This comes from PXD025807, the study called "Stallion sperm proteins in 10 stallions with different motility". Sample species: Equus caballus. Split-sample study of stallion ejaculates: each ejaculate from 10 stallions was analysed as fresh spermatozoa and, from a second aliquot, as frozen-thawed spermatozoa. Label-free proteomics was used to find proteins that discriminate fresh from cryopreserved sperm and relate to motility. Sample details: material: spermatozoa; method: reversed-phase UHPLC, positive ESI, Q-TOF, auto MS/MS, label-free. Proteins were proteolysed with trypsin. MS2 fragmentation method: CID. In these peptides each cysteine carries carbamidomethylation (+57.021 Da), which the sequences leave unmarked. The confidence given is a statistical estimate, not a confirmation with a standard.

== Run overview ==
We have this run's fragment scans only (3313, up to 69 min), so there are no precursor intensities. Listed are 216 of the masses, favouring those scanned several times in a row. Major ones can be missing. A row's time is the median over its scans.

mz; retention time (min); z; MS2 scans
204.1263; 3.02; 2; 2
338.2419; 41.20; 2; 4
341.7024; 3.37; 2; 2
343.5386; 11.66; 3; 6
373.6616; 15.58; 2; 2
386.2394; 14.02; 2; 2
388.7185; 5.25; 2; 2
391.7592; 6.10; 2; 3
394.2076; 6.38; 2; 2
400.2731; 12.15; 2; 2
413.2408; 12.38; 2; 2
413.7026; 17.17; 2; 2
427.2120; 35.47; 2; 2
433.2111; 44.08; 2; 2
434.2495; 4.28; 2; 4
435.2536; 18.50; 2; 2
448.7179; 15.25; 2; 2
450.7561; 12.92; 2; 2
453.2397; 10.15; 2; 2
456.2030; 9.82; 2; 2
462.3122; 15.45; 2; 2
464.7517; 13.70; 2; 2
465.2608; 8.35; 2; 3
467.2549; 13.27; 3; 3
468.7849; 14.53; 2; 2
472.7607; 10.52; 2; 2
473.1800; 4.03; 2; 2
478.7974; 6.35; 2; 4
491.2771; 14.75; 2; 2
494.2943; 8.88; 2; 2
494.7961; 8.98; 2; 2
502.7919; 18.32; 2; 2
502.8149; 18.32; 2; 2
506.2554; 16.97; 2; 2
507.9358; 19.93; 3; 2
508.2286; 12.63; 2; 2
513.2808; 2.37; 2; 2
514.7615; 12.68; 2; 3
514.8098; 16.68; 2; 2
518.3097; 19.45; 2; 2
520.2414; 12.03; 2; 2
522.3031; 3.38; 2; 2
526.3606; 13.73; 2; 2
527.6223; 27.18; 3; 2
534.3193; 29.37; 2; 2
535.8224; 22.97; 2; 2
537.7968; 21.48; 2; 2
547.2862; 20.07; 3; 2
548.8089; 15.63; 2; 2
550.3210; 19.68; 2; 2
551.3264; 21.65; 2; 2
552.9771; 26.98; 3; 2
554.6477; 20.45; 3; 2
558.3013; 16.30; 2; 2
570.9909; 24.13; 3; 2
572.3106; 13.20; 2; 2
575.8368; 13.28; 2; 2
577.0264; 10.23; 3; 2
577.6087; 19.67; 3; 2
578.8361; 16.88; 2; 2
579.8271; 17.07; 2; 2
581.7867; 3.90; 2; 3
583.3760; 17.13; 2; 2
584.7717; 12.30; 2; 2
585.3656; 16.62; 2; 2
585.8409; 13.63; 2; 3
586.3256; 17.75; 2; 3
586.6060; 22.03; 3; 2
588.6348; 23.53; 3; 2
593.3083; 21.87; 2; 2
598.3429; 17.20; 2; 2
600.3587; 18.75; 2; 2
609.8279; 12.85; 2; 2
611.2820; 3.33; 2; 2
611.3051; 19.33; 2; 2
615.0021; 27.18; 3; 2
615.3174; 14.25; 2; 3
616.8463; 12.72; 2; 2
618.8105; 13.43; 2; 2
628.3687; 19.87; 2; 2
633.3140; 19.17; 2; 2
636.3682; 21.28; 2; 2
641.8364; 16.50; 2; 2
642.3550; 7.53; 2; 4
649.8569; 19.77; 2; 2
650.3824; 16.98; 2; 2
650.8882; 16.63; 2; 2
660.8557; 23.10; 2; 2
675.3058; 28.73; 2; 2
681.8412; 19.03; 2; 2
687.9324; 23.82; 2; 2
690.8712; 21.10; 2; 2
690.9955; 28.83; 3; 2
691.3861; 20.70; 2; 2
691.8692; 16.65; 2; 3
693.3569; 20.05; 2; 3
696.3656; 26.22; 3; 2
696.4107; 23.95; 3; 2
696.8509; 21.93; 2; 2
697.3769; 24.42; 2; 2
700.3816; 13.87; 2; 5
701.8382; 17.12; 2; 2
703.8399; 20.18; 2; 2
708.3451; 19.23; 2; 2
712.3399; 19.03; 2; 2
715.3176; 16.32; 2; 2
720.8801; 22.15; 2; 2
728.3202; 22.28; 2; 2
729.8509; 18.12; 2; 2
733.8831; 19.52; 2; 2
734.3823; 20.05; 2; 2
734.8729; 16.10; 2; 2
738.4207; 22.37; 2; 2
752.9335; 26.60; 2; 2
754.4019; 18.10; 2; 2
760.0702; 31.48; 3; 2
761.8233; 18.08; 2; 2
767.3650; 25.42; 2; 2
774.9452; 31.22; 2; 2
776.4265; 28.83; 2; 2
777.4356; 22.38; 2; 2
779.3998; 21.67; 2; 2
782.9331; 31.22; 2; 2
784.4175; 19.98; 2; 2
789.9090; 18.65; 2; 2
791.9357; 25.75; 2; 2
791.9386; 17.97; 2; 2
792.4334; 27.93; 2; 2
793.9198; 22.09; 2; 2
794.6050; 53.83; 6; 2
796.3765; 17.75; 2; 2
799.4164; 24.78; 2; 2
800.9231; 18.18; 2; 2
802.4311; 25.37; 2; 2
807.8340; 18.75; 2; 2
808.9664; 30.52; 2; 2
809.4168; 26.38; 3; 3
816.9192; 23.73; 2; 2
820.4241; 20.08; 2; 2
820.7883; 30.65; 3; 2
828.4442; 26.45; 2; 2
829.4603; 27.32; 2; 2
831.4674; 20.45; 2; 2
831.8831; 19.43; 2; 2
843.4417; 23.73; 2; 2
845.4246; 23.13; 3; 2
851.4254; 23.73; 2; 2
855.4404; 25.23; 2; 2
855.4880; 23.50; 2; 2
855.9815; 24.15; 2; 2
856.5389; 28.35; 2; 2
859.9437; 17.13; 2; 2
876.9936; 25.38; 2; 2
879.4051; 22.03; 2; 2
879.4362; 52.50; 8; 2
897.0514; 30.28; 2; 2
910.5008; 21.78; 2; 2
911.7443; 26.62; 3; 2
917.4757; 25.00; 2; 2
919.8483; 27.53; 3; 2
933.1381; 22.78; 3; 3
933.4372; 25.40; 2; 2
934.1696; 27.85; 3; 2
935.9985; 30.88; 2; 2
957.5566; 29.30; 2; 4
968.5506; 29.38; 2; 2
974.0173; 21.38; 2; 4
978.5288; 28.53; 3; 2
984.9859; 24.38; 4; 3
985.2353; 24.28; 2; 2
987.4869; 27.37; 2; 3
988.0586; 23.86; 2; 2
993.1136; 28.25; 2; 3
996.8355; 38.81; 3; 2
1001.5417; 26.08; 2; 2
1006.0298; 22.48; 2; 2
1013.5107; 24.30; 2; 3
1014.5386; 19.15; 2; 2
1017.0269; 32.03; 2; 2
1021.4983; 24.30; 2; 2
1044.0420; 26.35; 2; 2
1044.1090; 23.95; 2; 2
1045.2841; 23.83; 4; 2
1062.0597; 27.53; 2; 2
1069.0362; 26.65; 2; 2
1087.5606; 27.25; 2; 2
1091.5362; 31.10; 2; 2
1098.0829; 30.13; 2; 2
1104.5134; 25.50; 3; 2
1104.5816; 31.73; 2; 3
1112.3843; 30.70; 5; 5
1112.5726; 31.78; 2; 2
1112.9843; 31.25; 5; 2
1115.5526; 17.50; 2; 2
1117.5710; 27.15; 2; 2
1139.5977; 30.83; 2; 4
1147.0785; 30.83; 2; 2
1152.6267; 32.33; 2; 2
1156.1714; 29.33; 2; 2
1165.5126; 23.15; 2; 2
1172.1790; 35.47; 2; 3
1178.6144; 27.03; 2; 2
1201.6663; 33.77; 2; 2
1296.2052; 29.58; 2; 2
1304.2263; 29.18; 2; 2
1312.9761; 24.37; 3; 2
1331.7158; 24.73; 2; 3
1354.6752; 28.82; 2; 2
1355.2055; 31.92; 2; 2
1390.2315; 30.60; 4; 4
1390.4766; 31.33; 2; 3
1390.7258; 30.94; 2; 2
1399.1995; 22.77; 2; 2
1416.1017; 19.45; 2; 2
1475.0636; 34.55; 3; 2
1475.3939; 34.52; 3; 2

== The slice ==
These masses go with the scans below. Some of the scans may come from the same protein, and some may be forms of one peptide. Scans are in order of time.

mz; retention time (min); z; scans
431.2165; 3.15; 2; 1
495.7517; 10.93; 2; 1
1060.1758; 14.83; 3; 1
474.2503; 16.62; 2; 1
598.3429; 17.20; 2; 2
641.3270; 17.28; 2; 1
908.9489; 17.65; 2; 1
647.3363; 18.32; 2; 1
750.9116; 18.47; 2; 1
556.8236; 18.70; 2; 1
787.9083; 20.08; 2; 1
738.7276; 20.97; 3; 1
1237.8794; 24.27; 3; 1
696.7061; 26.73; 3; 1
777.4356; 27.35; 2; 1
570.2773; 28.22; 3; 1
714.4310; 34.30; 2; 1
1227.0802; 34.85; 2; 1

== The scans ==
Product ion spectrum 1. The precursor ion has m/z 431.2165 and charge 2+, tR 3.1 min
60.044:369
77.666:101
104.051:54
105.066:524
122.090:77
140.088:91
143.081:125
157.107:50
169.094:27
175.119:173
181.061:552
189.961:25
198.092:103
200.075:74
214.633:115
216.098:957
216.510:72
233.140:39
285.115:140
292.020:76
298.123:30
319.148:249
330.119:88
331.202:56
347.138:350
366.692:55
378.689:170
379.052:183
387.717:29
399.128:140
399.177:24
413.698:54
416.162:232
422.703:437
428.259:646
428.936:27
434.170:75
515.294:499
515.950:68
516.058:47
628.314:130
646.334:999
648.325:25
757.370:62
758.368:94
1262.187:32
Assigned peaks: [(175.119, "y1+"), (428.259, "y4+"), (214.633, "y4++"), (515.294, "y5+"), (646.334, "y6+"), (216.098, "b2+"), (347.138, "b3+"), (434.170, "b4+"), (157.107, "y1-H2O+"), (757.370, "y7-NH3+"), (416.162, "b4-H2O+"), (60.044, "a1+"), (422.703, "precursor-NH3++"), (104.051, "immonium M")]
Peptide call: SQMSPVGR, probability 0.95

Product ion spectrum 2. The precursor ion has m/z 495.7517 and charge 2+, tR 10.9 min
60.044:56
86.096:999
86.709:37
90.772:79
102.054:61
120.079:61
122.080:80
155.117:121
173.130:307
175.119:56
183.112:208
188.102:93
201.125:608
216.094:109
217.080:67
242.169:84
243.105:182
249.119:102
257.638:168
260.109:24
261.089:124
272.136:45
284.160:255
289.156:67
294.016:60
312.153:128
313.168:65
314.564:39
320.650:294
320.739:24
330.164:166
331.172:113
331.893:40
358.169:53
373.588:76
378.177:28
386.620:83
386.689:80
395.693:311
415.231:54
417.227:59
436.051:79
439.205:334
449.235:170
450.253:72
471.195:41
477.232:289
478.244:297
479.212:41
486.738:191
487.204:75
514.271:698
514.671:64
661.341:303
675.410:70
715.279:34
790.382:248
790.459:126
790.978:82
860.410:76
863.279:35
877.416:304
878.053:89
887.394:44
Assigned peaks: [(175.119, "y1+"), (289.156, "y2+"), (417.227, "y3+"), (514.271, "y4+"), (257.638, "y4++"), (661.341, "y5+"), (331.172, "y5++"), (790.382, "y6+"), (395.693, "y6++"), (877.416, "y7+"), (439.205, "y7++"), (201.125, "b2+"), (330.164, "b3+"), (477.232, "b4+"), (272.136, "y2-NH3+"), (386.689, "y6-H2O++"), (183.112, "b2-H2O+"), (312.153, "b3-H2O+"), (173.130, "a2+"), (449.235, "a4+"), (217.080, "int. SE"), (243.105, "int. QN"), (60.044, "immonium S"), (86.096, "immonium L/I"), (102.054, "immonium E"), (120.079, "immonium F")]
Peptide call: LSEFPQNR, probability 0.99

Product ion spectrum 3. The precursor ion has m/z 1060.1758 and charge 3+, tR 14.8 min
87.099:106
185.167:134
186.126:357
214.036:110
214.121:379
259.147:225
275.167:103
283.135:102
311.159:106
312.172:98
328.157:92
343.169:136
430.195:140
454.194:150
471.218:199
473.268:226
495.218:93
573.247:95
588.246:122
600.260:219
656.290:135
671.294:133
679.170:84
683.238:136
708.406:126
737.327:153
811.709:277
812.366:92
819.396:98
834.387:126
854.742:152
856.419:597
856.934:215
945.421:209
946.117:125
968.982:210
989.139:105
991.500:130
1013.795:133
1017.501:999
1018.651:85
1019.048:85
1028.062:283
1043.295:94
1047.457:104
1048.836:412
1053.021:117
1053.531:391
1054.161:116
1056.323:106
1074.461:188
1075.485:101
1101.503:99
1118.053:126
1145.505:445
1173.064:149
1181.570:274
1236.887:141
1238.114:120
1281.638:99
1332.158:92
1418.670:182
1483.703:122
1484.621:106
Assigned peaks: [(275.167, "y2+"), (473.268, "y4+"), (856.419, "y15++"), (968.982, "y17++"), (1017.501, "y18++"), (1053.021, "y19++"), (1181.570, "y21++"), (1418.670, "y26++"), (946.117, "y26+++"), (430.195, "b4+"), (945.421, "b9+"), (1074.461, "b10+"), (1145.505, "b11+"), (1101.503, "y10-H2O+"), (1483.703, "y13-H2O+"), (1173.064, "y21-NH3++"), (600.260, "b6-H2O+"), (671.294, "b7-H2O+"), (186.126, "a2+"), (1054.161, "precursor-H2O+++"), (328.157, "int. AQQ")]
Peptide call: NVESSTAQQEAPPQPLERPEEAETSPTQK, probability 0.90

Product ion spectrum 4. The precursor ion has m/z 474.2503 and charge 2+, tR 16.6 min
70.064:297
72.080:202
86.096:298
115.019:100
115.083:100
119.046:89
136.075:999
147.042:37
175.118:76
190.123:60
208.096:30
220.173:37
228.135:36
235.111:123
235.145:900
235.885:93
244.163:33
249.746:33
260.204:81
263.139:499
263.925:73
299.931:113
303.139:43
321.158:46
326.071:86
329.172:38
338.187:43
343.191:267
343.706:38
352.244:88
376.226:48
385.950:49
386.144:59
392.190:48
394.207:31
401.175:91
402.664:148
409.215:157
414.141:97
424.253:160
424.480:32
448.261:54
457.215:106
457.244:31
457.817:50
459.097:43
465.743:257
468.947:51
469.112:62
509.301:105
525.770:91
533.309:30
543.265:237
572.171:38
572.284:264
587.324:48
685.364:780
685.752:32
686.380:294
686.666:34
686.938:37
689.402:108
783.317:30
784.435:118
Assigned peaks: [(175.118, "y1+"), (338.187, "y2+"), (409.215, "y3+"), (572.284, "y4+"), (685.364, "y5+"), (343.191, "y5++"), (784.435, "y6+"), (263.139, "b2+"), (376.226, "b3+"), (321.158, "y2-NH3+"), (392.190, "y3-NH3+"), (235.145, "a2+"), (465.743, "precursor-NH3++"), (72.080, "immonium V"), (86.096, "immonium L/I"), (136.075, "immonium Y")]
Peptide call: YVIYAYR, probability 0.99

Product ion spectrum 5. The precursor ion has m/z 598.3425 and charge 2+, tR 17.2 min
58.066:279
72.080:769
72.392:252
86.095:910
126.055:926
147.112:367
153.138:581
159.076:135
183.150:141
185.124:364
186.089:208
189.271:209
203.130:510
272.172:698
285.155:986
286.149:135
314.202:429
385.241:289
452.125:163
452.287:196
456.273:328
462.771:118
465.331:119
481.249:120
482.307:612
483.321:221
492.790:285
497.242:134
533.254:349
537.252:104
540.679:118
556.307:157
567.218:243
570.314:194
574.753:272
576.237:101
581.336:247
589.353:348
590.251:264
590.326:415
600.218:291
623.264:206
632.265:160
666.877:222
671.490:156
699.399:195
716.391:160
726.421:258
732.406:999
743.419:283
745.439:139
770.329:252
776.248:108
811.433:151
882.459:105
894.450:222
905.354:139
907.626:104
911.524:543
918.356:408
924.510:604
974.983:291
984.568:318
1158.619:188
Assigned peaks: [(272.172, "y2+"), (482.307, "y4+"), (462.771, "y8++"), (159.076, "b2+"), (385.241, "b4+"), (811.433, "b8+"), (924.510, "b9+"), (86.095, "immonium L/I")]
Peptide call: ASLINSQPLPR, probability 0.99

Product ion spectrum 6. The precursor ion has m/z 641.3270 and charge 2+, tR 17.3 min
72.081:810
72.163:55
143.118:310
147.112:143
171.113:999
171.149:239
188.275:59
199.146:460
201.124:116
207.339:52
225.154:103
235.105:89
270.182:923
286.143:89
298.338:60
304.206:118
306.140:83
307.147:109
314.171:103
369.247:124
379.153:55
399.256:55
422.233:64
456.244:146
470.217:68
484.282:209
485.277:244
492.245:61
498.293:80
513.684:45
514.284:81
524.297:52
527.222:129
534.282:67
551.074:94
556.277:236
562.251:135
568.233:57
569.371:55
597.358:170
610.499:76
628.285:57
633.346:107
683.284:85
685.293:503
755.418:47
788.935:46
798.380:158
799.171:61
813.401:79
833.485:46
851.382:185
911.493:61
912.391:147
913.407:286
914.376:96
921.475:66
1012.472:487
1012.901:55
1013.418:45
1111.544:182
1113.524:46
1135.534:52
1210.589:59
Assigned peaks: [(147.112, "y1+"), (307.147, "y2+"), (527.222, "y4+"), (628.285, "y5+"), (685.293, "y6+"), (798.380, "y7+"), (913.407, "y8+"), (1012.472, "y9+"), (1111.544, "y10+"), (556.277, "y10++"), (1210.589, "y11+"), (171.113, "b2+"), (270.182, "b3+"), (369.247, "b4+"), (484.282, "b5+"), (597.358, "b6+"), (755.418, "b8+"), (1135.534, "b11+"), (143.118, "a2+"), (171.149, "int. VV-CO"), (199.146, "int. VV"), (314.171, "int. VVD"), (72.081, "immonium V")]
Peptide call: AVVVDLGTGYCK, probability 0.99

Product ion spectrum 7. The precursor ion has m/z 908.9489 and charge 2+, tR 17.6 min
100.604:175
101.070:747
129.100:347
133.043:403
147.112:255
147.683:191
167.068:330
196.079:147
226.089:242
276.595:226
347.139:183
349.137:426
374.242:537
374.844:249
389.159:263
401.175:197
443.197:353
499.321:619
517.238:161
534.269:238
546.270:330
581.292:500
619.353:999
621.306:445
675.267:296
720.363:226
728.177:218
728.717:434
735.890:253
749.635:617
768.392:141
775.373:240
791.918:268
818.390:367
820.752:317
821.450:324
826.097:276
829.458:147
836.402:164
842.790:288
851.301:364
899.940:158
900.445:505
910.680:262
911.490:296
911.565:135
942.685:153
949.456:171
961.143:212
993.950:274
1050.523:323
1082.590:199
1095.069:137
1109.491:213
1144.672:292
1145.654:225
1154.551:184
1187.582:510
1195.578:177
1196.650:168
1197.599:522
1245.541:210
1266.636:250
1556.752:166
Assigned peaks: [(147.112, "y1+"), (374.242, "y3+"), (534.269, "y4+"), (621.306, "y5+"), (720.363, "y6+"), (1050.523, "y9+"), (1187.582, "y10+"), (735.890, "y13++"), (347.139, "b3+"), (517.238, "b5+"), (1556.752, "b14+"), (443.197, "b4-NH3+"), (899.940, "precursor-H2O++"), (900.445, "precursor-NH3++"), (101.070, "immonium Q"), (133.043, "immonium C(cam)")]
Peptide call: SMQLGLHTQTVSCLNK, probability 0.90

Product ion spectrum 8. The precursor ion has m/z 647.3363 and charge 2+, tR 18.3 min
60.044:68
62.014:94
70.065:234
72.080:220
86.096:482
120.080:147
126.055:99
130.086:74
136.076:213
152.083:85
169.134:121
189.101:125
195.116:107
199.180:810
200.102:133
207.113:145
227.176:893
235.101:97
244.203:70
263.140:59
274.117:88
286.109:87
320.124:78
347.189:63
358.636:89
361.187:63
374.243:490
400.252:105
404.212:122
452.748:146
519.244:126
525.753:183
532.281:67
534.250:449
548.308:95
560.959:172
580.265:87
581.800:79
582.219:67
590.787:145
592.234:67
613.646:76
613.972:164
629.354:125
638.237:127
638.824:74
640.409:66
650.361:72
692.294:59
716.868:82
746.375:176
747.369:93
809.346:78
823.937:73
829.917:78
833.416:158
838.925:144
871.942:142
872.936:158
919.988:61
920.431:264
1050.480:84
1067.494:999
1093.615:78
Assigned peaks: [(347.189, "y3+"), (404.212, "y4+"), (519.244, "y5+"), (746.375, "y7+"), (833.416, "y8+"), (920.431, "y9+"), (1067.494, "y10+"), (534.250, "y10++"), (590.787, "y11++"), (227.176, "b2+"), (374.243, "b3+"), (548.308, "b5+"), (130.086, "y1-NH3+"), (1050.480, "y10-NH3+"), (581.800, "y11-H2O++"), (629.354, "b6-H2O+"), (199.180, "a2+"), (638.824, "precursor-NH3++"), (60.044, "immonium S"), (72.080, "immonium V"), (86.096, "immonium L/I"), (120.080, "immonium F")]
Peptide call: LLFSSVQDGAEK, probability 0.99

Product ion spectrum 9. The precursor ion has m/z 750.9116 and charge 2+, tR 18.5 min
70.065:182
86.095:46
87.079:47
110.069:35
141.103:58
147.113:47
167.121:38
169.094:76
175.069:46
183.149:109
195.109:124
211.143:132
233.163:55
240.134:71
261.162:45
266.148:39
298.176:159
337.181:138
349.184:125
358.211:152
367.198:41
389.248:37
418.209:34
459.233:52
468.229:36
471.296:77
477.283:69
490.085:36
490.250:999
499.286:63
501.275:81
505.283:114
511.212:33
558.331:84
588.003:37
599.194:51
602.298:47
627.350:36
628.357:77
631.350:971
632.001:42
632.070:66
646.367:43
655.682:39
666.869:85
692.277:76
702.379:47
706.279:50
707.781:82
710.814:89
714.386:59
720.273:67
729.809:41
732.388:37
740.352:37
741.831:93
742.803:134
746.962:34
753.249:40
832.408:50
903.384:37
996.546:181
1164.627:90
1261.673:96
Assigned peaks: none made
Peptide call: unidentified

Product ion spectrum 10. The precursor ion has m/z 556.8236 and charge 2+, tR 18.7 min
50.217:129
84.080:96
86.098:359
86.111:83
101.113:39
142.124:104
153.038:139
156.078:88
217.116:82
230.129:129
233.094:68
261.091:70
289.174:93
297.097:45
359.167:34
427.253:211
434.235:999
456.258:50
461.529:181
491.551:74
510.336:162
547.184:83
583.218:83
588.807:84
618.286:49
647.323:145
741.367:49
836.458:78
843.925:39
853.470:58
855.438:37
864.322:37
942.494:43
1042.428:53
Assigned peaks: none made
Peptide call: no reliable match

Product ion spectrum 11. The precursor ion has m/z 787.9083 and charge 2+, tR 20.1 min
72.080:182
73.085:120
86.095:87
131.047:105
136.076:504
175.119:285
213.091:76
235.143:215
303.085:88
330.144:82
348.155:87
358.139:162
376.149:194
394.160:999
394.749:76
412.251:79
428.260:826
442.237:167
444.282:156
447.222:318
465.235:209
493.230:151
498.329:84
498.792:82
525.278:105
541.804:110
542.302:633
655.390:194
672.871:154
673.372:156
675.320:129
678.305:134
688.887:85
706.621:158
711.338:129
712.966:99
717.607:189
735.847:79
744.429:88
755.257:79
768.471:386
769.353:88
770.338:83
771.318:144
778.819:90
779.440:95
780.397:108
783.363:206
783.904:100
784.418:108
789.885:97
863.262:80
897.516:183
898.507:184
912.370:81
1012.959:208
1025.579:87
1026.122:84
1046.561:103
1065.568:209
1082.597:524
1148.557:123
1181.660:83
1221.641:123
Assigned peaks: [(175.119, "y1+"), (428.260, "y4+"), (542.302, "y5+"), (655.390, "y6+"), (768.471, "y7+"), (897.516, "y8+"), (1025.579, "y9+"), (1082.597, "y10+"), (541.804, "y10++"), (1181.660, "y11+"), (672.871, "y12++"), (394.160, "b3+"), (493.230, "b4+"), (678.305, "b6+"), (525.278, "y5-NH3+"), (1065.568, "y10-NH3+"), (213.091, "b2-H2O+"), (376.149, "b3-H2O+"), (465.235, "a4+"), (72.080, "immonium V"), (86.095, "immonium L/I"), (136.076, "immonium Y"), (673.372, "y12++ isotope")]
Peptide call: ETYVGQELINPGVR, probability 0.99

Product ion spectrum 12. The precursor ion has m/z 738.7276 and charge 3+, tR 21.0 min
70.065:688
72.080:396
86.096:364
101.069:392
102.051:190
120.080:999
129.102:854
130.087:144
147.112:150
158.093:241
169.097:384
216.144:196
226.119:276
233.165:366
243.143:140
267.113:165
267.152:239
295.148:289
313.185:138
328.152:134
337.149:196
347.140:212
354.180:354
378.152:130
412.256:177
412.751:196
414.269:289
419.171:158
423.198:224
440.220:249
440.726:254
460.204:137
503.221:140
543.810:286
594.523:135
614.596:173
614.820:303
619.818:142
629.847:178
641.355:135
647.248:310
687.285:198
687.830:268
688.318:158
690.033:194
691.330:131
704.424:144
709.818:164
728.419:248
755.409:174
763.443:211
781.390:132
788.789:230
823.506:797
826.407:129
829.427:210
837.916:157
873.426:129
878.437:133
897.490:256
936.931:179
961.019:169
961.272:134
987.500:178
Assigned peaks: [(147.112, "y1+"), (414.269, "y4+"), (823.506, "y8+"), (412.256, "y8++"), (763.443, "y14++"), (295.148, "b2+"), (423.198, "b3+"), (873.426, "b7+"), (129.102, "y1-H2O+"), (130.087, "y1-NH3+"), (687.830, "b11-NH3++"), (267.152, "a2+"), (313.185, "int. LAQ"), (354.180, "int. AQGP"), (70.065, "immonium P"), (86.096, "immonium L/I"), (120.080, "immonium F")]
Peptide call: FFQHEALFENKPLAQGPLK, probability 0.90

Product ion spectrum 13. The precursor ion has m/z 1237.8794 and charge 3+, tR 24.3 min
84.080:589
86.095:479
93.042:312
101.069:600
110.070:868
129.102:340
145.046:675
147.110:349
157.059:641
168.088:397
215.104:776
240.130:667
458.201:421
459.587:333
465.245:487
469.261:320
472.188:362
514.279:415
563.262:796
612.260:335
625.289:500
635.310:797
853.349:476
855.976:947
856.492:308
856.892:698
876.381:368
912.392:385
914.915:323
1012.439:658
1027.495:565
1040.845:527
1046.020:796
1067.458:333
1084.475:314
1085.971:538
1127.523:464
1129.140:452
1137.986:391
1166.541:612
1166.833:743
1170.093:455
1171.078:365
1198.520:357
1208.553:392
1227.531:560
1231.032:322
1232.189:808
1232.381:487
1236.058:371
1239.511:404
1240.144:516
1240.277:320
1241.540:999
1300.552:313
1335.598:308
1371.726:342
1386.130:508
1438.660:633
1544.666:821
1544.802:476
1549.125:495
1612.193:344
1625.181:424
Assigned peaks: [(147.110, "y1+"), (563.262, "y4+"), (1084.475, "y8+"), (1198.520, "y9+"), (1335.598, "y10+"), (856.892, "y13++"), (1137.986, "y18++"), (1236.058, "y20++"), (1386.130, "y22++"), (215.104, "b2+"), (465.245, "b4+"), (1241.540, "b10+"), (129.102, "y1-H2O+"), (1067.458, "y8-NH3+"), (1227.531, "y20-NH3++"), (612.260, "b10-H2O++"), (876.381, "b15-H2O++"), (1232.189, "precursor-NH3+++"), (84.080, "immonium K-NH3"), (86.095, "immonium L/I"), (110.070, "immonium H")]
Peptide call: DVLHCTNTWNPVCATDDITYHNICTFCQQK, probability 0.90

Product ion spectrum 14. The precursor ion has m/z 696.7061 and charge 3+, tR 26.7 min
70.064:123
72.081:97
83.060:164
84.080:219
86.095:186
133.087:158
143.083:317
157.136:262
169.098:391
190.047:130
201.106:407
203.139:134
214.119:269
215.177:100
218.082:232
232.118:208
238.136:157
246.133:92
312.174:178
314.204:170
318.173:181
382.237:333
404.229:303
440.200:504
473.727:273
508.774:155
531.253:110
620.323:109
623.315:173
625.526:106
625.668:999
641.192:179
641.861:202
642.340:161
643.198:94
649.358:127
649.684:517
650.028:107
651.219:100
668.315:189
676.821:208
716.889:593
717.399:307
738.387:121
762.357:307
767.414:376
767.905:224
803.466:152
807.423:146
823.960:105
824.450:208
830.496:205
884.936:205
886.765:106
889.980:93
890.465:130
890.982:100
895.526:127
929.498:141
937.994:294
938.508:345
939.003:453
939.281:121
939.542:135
Assigned peaks: [(312.174, "y2+"), (508.774, "y8++"), (716.889, "y12++"), (767.414, "y13++"), (823.960, "y14++"), (937.994, "y16++"), (625.668, "y16+++"), (143.083, "b2+"), (214.119, "b3+"), (824.450, "b16++"), (929.498, "y16-NH3++"), (70.064, "immonium P"), (72.081, "immonium V"), (86.095, "immonium L/I")]
Peptide call: AAAPMLTGFLVLHVEPEHR, probability 0.90

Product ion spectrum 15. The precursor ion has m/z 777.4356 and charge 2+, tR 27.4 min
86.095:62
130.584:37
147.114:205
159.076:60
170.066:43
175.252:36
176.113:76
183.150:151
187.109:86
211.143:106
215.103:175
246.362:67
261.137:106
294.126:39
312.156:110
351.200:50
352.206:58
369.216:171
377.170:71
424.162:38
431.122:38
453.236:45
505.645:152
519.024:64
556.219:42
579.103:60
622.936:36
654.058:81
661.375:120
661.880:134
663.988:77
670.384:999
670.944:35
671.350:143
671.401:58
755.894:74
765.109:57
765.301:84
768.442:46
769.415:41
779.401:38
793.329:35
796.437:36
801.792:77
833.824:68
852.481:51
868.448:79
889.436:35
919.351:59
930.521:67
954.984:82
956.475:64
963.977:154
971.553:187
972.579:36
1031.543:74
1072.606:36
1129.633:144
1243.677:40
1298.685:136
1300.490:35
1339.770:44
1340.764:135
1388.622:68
Assigned peaks: [(147.114, "y1+"), (971.553, "y8+"), (1072.606, "y9+"), (1129.633, "y10+"), (1339.770, "y12+"), (670.384, "y12++"), (215.103, "b2+"), (312.156, "b3+"), (661.375, "y12-H2O++"), (661.880, "y12-NH3++"), (187.109, "a2+"), (768.442, "precursor-H2O++"), (369.216, "int. PLGT"), (86.095, "immonium L/I")]
Peptide call: DVPLGTPLCIIVEK, probability 0.90

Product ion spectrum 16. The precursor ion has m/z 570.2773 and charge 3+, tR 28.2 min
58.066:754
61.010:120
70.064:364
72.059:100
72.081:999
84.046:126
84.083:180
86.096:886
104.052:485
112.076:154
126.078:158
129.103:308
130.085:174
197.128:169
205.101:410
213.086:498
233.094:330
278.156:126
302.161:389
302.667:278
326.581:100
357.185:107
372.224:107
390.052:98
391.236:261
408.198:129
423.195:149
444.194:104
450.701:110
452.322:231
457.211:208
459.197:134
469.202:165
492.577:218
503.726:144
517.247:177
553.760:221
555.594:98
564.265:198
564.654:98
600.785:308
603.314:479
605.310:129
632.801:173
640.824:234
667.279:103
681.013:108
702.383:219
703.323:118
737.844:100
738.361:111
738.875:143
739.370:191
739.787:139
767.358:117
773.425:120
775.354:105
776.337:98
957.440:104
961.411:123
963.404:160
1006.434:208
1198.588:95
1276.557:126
Assigned peaks: none made
Peptide call: not identified

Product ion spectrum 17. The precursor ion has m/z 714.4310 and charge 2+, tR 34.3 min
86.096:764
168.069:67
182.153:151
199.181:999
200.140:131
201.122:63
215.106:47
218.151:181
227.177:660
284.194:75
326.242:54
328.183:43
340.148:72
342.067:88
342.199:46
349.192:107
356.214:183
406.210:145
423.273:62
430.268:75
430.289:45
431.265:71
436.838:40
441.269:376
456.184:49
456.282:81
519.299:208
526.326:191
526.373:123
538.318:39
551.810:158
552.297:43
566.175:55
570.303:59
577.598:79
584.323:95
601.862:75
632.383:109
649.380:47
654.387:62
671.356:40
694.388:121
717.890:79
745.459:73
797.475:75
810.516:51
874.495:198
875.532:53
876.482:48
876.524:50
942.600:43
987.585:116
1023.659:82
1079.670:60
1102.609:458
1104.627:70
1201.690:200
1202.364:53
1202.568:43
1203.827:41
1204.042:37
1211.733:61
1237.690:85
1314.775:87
Assigned peaks: [(218.151, "y2+"), (349.192, "y3+"), (406.210, "y4+"), (519.299, "y5+"), (632.383, "y6+"), (745.459, "y7+"), (874.495, "y8+"), (987.585, "y9+"), (1102.609, "y10+"), (551.810, "y10++"), (1201.690, "y11+"), (1314.775, "y12+"), (227.177, "b2+"), (326.242, "b3+"), (441.269, "b4+"), (1079.670, "b10+"), (200.140, "y2-H2O+"), (201.122, "y2-NH3+"), (649.380, "y12-NH3++"), (199.181, "a2+"), (284.194, "int. LLG"), (86.096, "immonium L/I")]
Peptide call: LLVDLELLLGMAK, probability 0.99

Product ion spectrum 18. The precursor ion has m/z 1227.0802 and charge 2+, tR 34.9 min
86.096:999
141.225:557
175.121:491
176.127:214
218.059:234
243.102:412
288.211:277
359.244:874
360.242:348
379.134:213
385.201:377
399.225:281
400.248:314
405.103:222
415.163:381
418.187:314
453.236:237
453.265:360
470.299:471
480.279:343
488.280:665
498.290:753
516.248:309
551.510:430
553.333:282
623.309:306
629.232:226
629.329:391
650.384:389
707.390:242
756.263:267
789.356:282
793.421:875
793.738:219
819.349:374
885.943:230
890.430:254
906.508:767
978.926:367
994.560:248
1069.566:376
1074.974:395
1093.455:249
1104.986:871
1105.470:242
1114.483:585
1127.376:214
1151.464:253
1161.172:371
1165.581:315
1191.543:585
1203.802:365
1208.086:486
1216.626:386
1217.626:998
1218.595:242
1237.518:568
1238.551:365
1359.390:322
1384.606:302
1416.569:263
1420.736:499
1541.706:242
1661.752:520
Assigned peaks: [(175.121, "y1+"), (359.244, "y3+"), (488.280, "y4+"), (793.421, "y7+"), (906.508, "y8+"), (1069.566, "y9+"), (1216.626, "y10+"), (1420.736, "y12+"), (399.225, "b4+"), (498.290, "b5+"), (629.329, "b6+"), (789.356, "b7+"), (1237.518, "b11+"), (1384.606, "b12+"), (1104.986, "y19-H2O++"), (1105.470, "y19-NH3++"), (480.279, "b5-H2O+"), (470.299, "a5+"), (86.096, "immonium L/I")]
Peptide call: LLGDVMCEDGFFYLSFAEALR, probability 0.99

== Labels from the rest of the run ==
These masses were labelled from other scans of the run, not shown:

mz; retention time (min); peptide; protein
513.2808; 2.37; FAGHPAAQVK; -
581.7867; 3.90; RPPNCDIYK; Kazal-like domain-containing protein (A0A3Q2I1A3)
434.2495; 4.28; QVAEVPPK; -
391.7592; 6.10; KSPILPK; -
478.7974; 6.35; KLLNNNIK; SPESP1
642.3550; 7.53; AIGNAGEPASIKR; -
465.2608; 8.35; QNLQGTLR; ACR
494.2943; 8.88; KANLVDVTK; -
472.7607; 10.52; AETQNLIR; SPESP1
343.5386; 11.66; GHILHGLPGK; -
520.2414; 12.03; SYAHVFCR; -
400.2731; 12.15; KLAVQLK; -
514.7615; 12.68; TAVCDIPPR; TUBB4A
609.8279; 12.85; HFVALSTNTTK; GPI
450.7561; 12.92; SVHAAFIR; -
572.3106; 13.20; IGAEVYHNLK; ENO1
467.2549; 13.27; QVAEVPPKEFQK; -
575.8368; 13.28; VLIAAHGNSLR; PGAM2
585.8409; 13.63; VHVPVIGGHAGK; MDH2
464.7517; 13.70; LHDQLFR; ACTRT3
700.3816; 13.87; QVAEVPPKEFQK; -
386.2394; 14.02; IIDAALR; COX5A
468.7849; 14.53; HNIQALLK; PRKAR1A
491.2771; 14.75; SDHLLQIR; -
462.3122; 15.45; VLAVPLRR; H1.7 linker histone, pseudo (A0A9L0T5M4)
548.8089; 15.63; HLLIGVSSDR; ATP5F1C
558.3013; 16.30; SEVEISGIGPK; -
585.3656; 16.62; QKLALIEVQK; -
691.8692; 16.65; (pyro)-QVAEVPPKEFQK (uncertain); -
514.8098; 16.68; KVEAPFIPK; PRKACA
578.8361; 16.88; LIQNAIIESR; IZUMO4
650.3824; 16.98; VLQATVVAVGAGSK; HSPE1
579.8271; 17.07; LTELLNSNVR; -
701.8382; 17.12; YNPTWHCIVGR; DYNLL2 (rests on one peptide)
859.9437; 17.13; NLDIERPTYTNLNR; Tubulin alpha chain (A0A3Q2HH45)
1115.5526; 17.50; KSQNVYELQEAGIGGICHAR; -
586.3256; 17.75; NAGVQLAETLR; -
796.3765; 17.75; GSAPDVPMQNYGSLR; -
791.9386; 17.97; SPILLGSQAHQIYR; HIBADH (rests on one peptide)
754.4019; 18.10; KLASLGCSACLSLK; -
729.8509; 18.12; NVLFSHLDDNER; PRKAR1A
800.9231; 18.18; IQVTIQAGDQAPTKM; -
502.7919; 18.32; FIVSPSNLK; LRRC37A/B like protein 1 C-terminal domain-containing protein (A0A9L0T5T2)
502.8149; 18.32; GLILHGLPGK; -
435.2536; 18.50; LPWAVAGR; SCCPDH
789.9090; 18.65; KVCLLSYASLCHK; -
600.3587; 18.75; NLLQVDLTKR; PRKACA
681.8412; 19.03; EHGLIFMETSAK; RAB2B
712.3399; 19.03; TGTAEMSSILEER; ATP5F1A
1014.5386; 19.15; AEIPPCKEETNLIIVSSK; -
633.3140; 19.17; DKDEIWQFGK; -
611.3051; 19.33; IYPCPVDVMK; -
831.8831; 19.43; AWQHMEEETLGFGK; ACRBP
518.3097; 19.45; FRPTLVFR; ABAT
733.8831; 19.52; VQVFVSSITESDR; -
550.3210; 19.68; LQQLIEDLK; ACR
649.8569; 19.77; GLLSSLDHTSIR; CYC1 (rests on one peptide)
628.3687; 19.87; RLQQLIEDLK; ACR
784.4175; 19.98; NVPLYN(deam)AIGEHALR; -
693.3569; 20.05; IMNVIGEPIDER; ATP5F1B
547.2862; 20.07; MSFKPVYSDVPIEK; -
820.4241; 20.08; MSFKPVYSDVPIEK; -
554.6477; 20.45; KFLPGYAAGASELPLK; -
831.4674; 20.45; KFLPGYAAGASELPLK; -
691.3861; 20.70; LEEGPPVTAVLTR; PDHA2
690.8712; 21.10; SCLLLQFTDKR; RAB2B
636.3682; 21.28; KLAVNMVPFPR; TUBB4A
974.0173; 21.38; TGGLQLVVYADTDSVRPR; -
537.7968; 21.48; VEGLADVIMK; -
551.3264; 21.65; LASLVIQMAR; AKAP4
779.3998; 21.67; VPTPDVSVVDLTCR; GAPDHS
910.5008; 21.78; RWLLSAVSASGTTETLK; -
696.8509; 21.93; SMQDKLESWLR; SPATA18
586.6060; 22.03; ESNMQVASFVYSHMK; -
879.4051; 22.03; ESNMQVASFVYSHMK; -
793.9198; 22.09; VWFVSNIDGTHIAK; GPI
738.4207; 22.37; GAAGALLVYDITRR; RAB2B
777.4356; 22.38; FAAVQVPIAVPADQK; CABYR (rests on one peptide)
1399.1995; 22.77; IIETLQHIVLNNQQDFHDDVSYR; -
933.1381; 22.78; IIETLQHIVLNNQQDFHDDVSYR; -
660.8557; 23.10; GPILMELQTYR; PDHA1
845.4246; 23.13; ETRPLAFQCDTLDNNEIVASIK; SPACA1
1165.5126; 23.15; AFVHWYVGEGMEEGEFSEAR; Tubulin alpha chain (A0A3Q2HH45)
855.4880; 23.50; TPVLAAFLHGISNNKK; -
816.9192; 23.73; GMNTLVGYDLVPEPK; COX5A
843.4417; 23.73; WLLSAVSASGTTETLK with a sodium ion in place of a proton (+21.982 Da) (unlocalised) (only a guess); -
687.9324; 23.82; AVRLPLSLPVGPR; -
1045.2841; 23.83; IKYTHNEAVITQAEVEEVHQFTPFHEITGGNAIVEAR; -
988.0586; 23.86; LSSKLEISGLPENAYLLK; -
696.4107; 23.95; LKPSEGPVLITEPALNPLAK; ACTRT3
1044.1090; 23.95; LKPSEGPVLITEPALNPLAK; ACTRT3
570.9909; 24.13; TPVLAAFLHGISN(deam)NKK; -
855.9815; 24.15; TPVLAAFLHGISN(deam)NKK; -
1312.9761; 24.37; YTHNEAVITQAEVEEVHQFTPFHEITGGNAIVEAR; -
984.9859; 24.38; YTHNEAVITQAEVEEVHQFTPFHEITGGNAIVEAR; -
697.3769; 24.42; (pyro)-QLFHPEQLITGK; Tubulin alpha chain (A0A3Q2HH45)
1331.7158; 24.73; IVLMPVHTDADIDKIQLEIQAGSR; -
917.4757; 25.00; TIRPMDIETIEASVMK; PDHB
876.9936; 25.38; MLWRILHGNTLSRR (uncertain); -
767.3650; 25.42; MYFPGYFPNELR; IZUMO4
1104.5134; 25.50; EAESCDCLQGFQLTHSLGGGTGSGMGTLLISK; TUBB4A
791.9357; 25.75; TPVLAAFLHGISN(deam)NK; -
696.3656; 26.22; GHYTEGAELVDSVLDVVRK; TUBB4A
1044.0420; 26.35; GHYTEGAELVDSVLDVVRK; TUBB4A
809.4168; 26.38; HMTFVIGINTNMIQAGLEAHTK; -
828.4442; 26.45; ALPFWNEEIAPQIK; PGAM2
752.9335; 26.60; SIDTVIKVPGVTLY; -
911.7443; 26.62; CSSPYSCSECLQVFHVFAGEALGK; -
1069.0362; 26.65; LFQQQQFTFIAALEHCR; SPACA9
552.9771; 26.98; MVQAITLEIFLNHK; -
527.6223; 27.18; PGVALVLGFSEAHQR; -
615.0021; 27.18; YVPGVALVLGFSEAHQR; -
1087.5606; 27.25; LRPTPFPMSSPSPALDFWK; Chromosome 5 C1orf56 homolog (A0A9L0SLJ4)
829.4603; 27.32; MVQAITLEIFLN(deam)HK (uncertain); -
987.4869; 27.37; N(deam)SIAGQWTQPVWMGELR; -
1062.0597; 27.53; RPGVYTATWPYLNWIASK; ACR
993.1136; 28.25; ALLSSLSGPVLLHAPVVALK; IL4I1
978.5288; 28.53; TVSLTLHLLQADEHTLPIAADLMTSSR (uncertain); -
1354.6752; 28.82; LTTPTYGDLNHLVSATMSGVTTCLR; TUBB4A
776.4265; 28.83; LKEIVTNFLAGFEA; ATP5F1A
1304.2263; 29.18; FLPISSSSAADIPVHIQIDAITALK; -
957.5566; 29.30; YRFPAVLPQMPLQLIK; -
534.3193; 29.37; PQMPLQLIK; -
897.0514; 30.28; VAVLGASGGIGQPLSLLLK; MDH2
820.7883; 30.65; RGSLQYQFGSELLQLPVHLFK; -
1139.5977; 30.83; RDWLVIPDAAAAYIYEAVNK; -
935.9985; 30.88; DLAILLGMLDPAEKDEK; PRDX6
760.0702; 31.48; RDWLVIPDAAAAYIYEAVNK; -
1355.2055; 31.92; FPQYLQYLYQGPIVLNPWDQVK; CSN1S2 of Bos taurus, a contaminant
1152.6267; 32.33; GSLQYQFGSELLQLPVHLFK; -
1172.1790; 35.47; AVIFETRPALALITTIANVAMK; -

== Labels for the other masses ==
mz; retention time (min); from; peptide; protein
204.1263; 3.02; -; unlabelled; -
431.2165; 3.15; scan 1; SQMSPVGR; SPESP1
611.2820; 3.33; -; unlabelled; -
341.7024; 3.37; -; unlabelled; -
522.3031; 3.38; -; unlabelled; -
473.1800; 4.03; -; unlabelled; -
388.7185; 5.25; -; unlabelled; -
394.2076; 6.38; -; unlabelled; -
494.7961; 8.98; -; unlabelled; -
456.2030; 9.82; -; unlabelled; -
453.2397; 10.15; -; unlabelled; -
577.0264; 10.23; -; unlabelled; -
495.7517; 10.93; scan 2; LSEFPQNR; LDHAL6B
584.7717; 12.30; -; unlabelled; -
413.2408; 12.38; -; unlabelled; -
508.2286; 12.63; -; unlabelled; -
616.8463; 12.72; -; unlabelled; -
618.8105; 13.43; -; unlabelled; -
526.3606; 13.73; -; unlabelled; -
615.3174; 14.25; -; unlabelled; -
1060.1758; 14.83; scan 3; NVESSTAQQEAPPQPLERPEEAETSPTQK; LRRC37A/B like protein 1 C-terminal domain-containing protein (A0A9L0T5T2)
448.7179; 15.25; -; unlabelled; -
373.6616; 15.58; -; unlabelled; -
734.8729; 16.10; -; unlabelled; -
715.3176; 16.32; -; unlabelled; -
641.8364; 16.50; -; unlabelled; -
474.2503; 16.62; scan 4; YVIYAYR; ZPBP
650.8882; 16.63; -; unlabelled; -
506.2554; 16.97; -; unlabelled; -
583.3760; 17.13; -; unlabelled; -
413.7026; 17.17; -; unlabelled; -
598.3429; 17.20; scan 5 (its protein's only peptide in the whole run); ASLINSQPLPR; RANBP17 (rests on one peptide)
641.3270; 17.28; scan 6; AVVVDLGTGYCK; ACTL7A
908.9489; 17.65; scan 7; SMQLGLHTQTVSCLNK; ACTL7A
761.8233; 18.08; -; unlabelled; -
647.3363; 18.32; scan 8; LLFSSVQDGAEK; LRRC37A/B like protein 1 C-terminal domain-containing protein (A0A9L0T5T2)
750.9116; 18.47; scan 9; unlabelled; -
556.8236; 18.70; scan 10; unlabelled; -
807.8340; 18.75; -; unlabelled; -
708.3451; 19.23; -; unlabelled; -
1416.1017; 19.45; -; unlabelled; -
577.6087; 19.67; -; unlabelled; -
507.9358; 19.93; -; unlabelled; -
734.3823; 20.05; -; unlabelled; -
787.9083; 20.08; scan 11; ETYVGQELINPGVR; ACTL7A
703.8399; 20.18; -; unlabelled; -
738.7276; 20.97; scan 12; FFQHEALFENKPLAQGPLK; NT5C1B
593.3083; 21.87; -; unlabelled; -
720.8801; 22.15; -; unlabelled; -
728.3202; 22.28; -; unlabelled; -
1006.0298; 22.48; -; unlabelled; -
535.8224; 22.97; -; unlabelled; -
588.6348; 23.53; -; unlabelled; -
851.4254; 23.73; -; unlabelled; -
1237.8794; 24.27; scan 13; DVLHCTNTWNPVCATDDITYHNICTFCQQK; Kazal-like domain-containing protein (A0A3Q2I1A3)
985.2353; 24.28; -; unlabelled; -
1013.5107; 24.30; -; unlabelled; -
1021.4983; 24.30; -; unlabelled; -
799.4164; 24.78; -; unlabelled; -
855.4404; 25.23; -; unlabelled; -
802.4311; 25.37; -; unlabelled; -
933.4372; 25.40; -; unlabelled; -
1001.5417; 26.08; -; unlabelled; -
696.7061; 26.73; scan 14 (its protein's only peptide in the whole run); AAAPMLTGFLVLHVEPEHR; MROH1 (rests on one peptide)
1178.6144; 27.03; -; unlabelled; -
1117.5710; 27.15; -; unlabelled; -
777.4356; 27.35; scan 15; DVPLGTPLCIIVEK; DLAT
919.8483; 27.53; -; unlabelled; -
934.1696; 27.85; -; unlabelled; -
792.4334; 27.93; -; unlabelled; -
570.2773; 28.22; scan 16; unlabelled; -
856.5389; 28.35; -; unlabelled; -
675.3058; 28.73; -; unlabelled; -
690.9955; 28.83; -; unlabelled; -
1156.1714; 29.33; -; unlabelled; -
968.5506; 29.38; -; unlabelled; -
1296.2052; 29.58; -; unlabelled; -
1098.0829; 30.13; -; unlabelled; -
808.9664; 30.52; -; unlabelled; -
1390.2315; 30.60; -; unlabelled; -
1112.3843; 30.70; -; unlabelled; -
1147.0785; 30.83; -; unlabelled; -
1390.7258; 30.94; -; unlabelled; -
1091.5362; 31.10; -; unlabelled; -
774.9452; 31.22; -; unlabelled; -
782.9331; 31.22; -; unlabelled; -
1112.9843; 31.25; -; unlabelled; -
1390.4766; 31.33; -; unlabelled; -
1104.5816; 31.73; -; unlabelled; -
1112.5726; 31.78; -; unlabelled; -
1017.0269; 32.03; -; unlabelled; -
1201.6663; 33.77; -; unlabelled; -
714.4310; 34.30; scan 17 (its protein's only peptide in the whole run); LLVDLELLLGMAK; MAN2C1 (rests on one peptide)
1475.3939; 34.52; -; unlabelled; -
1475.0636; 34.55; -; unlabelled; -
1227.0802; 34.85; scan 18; LLGDVMCEDGFFYLSFAEALR; IL4I1
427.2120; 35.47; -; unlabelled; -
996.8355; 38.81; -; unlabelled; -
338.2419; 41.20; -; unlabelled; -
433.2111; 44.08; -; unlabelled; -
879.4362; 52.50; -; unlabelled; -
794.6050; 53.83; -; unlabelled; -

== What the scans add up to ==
- Scans 3 and 8: 2 peptides of LRRC37A/B like protein 1 C-terminal domain-containing protein (LOC100063851, A0A9L0T5T2). These scans cover residues 617-645 and 1398-1409 of its 2060 residues.
- Scans 6, 7 and 11: 3 peptides of Actin-like protein 7A (ACTL7A, F6R304). These scans cover residues 84-95, 128-141 and 343-358 of its 448 residues.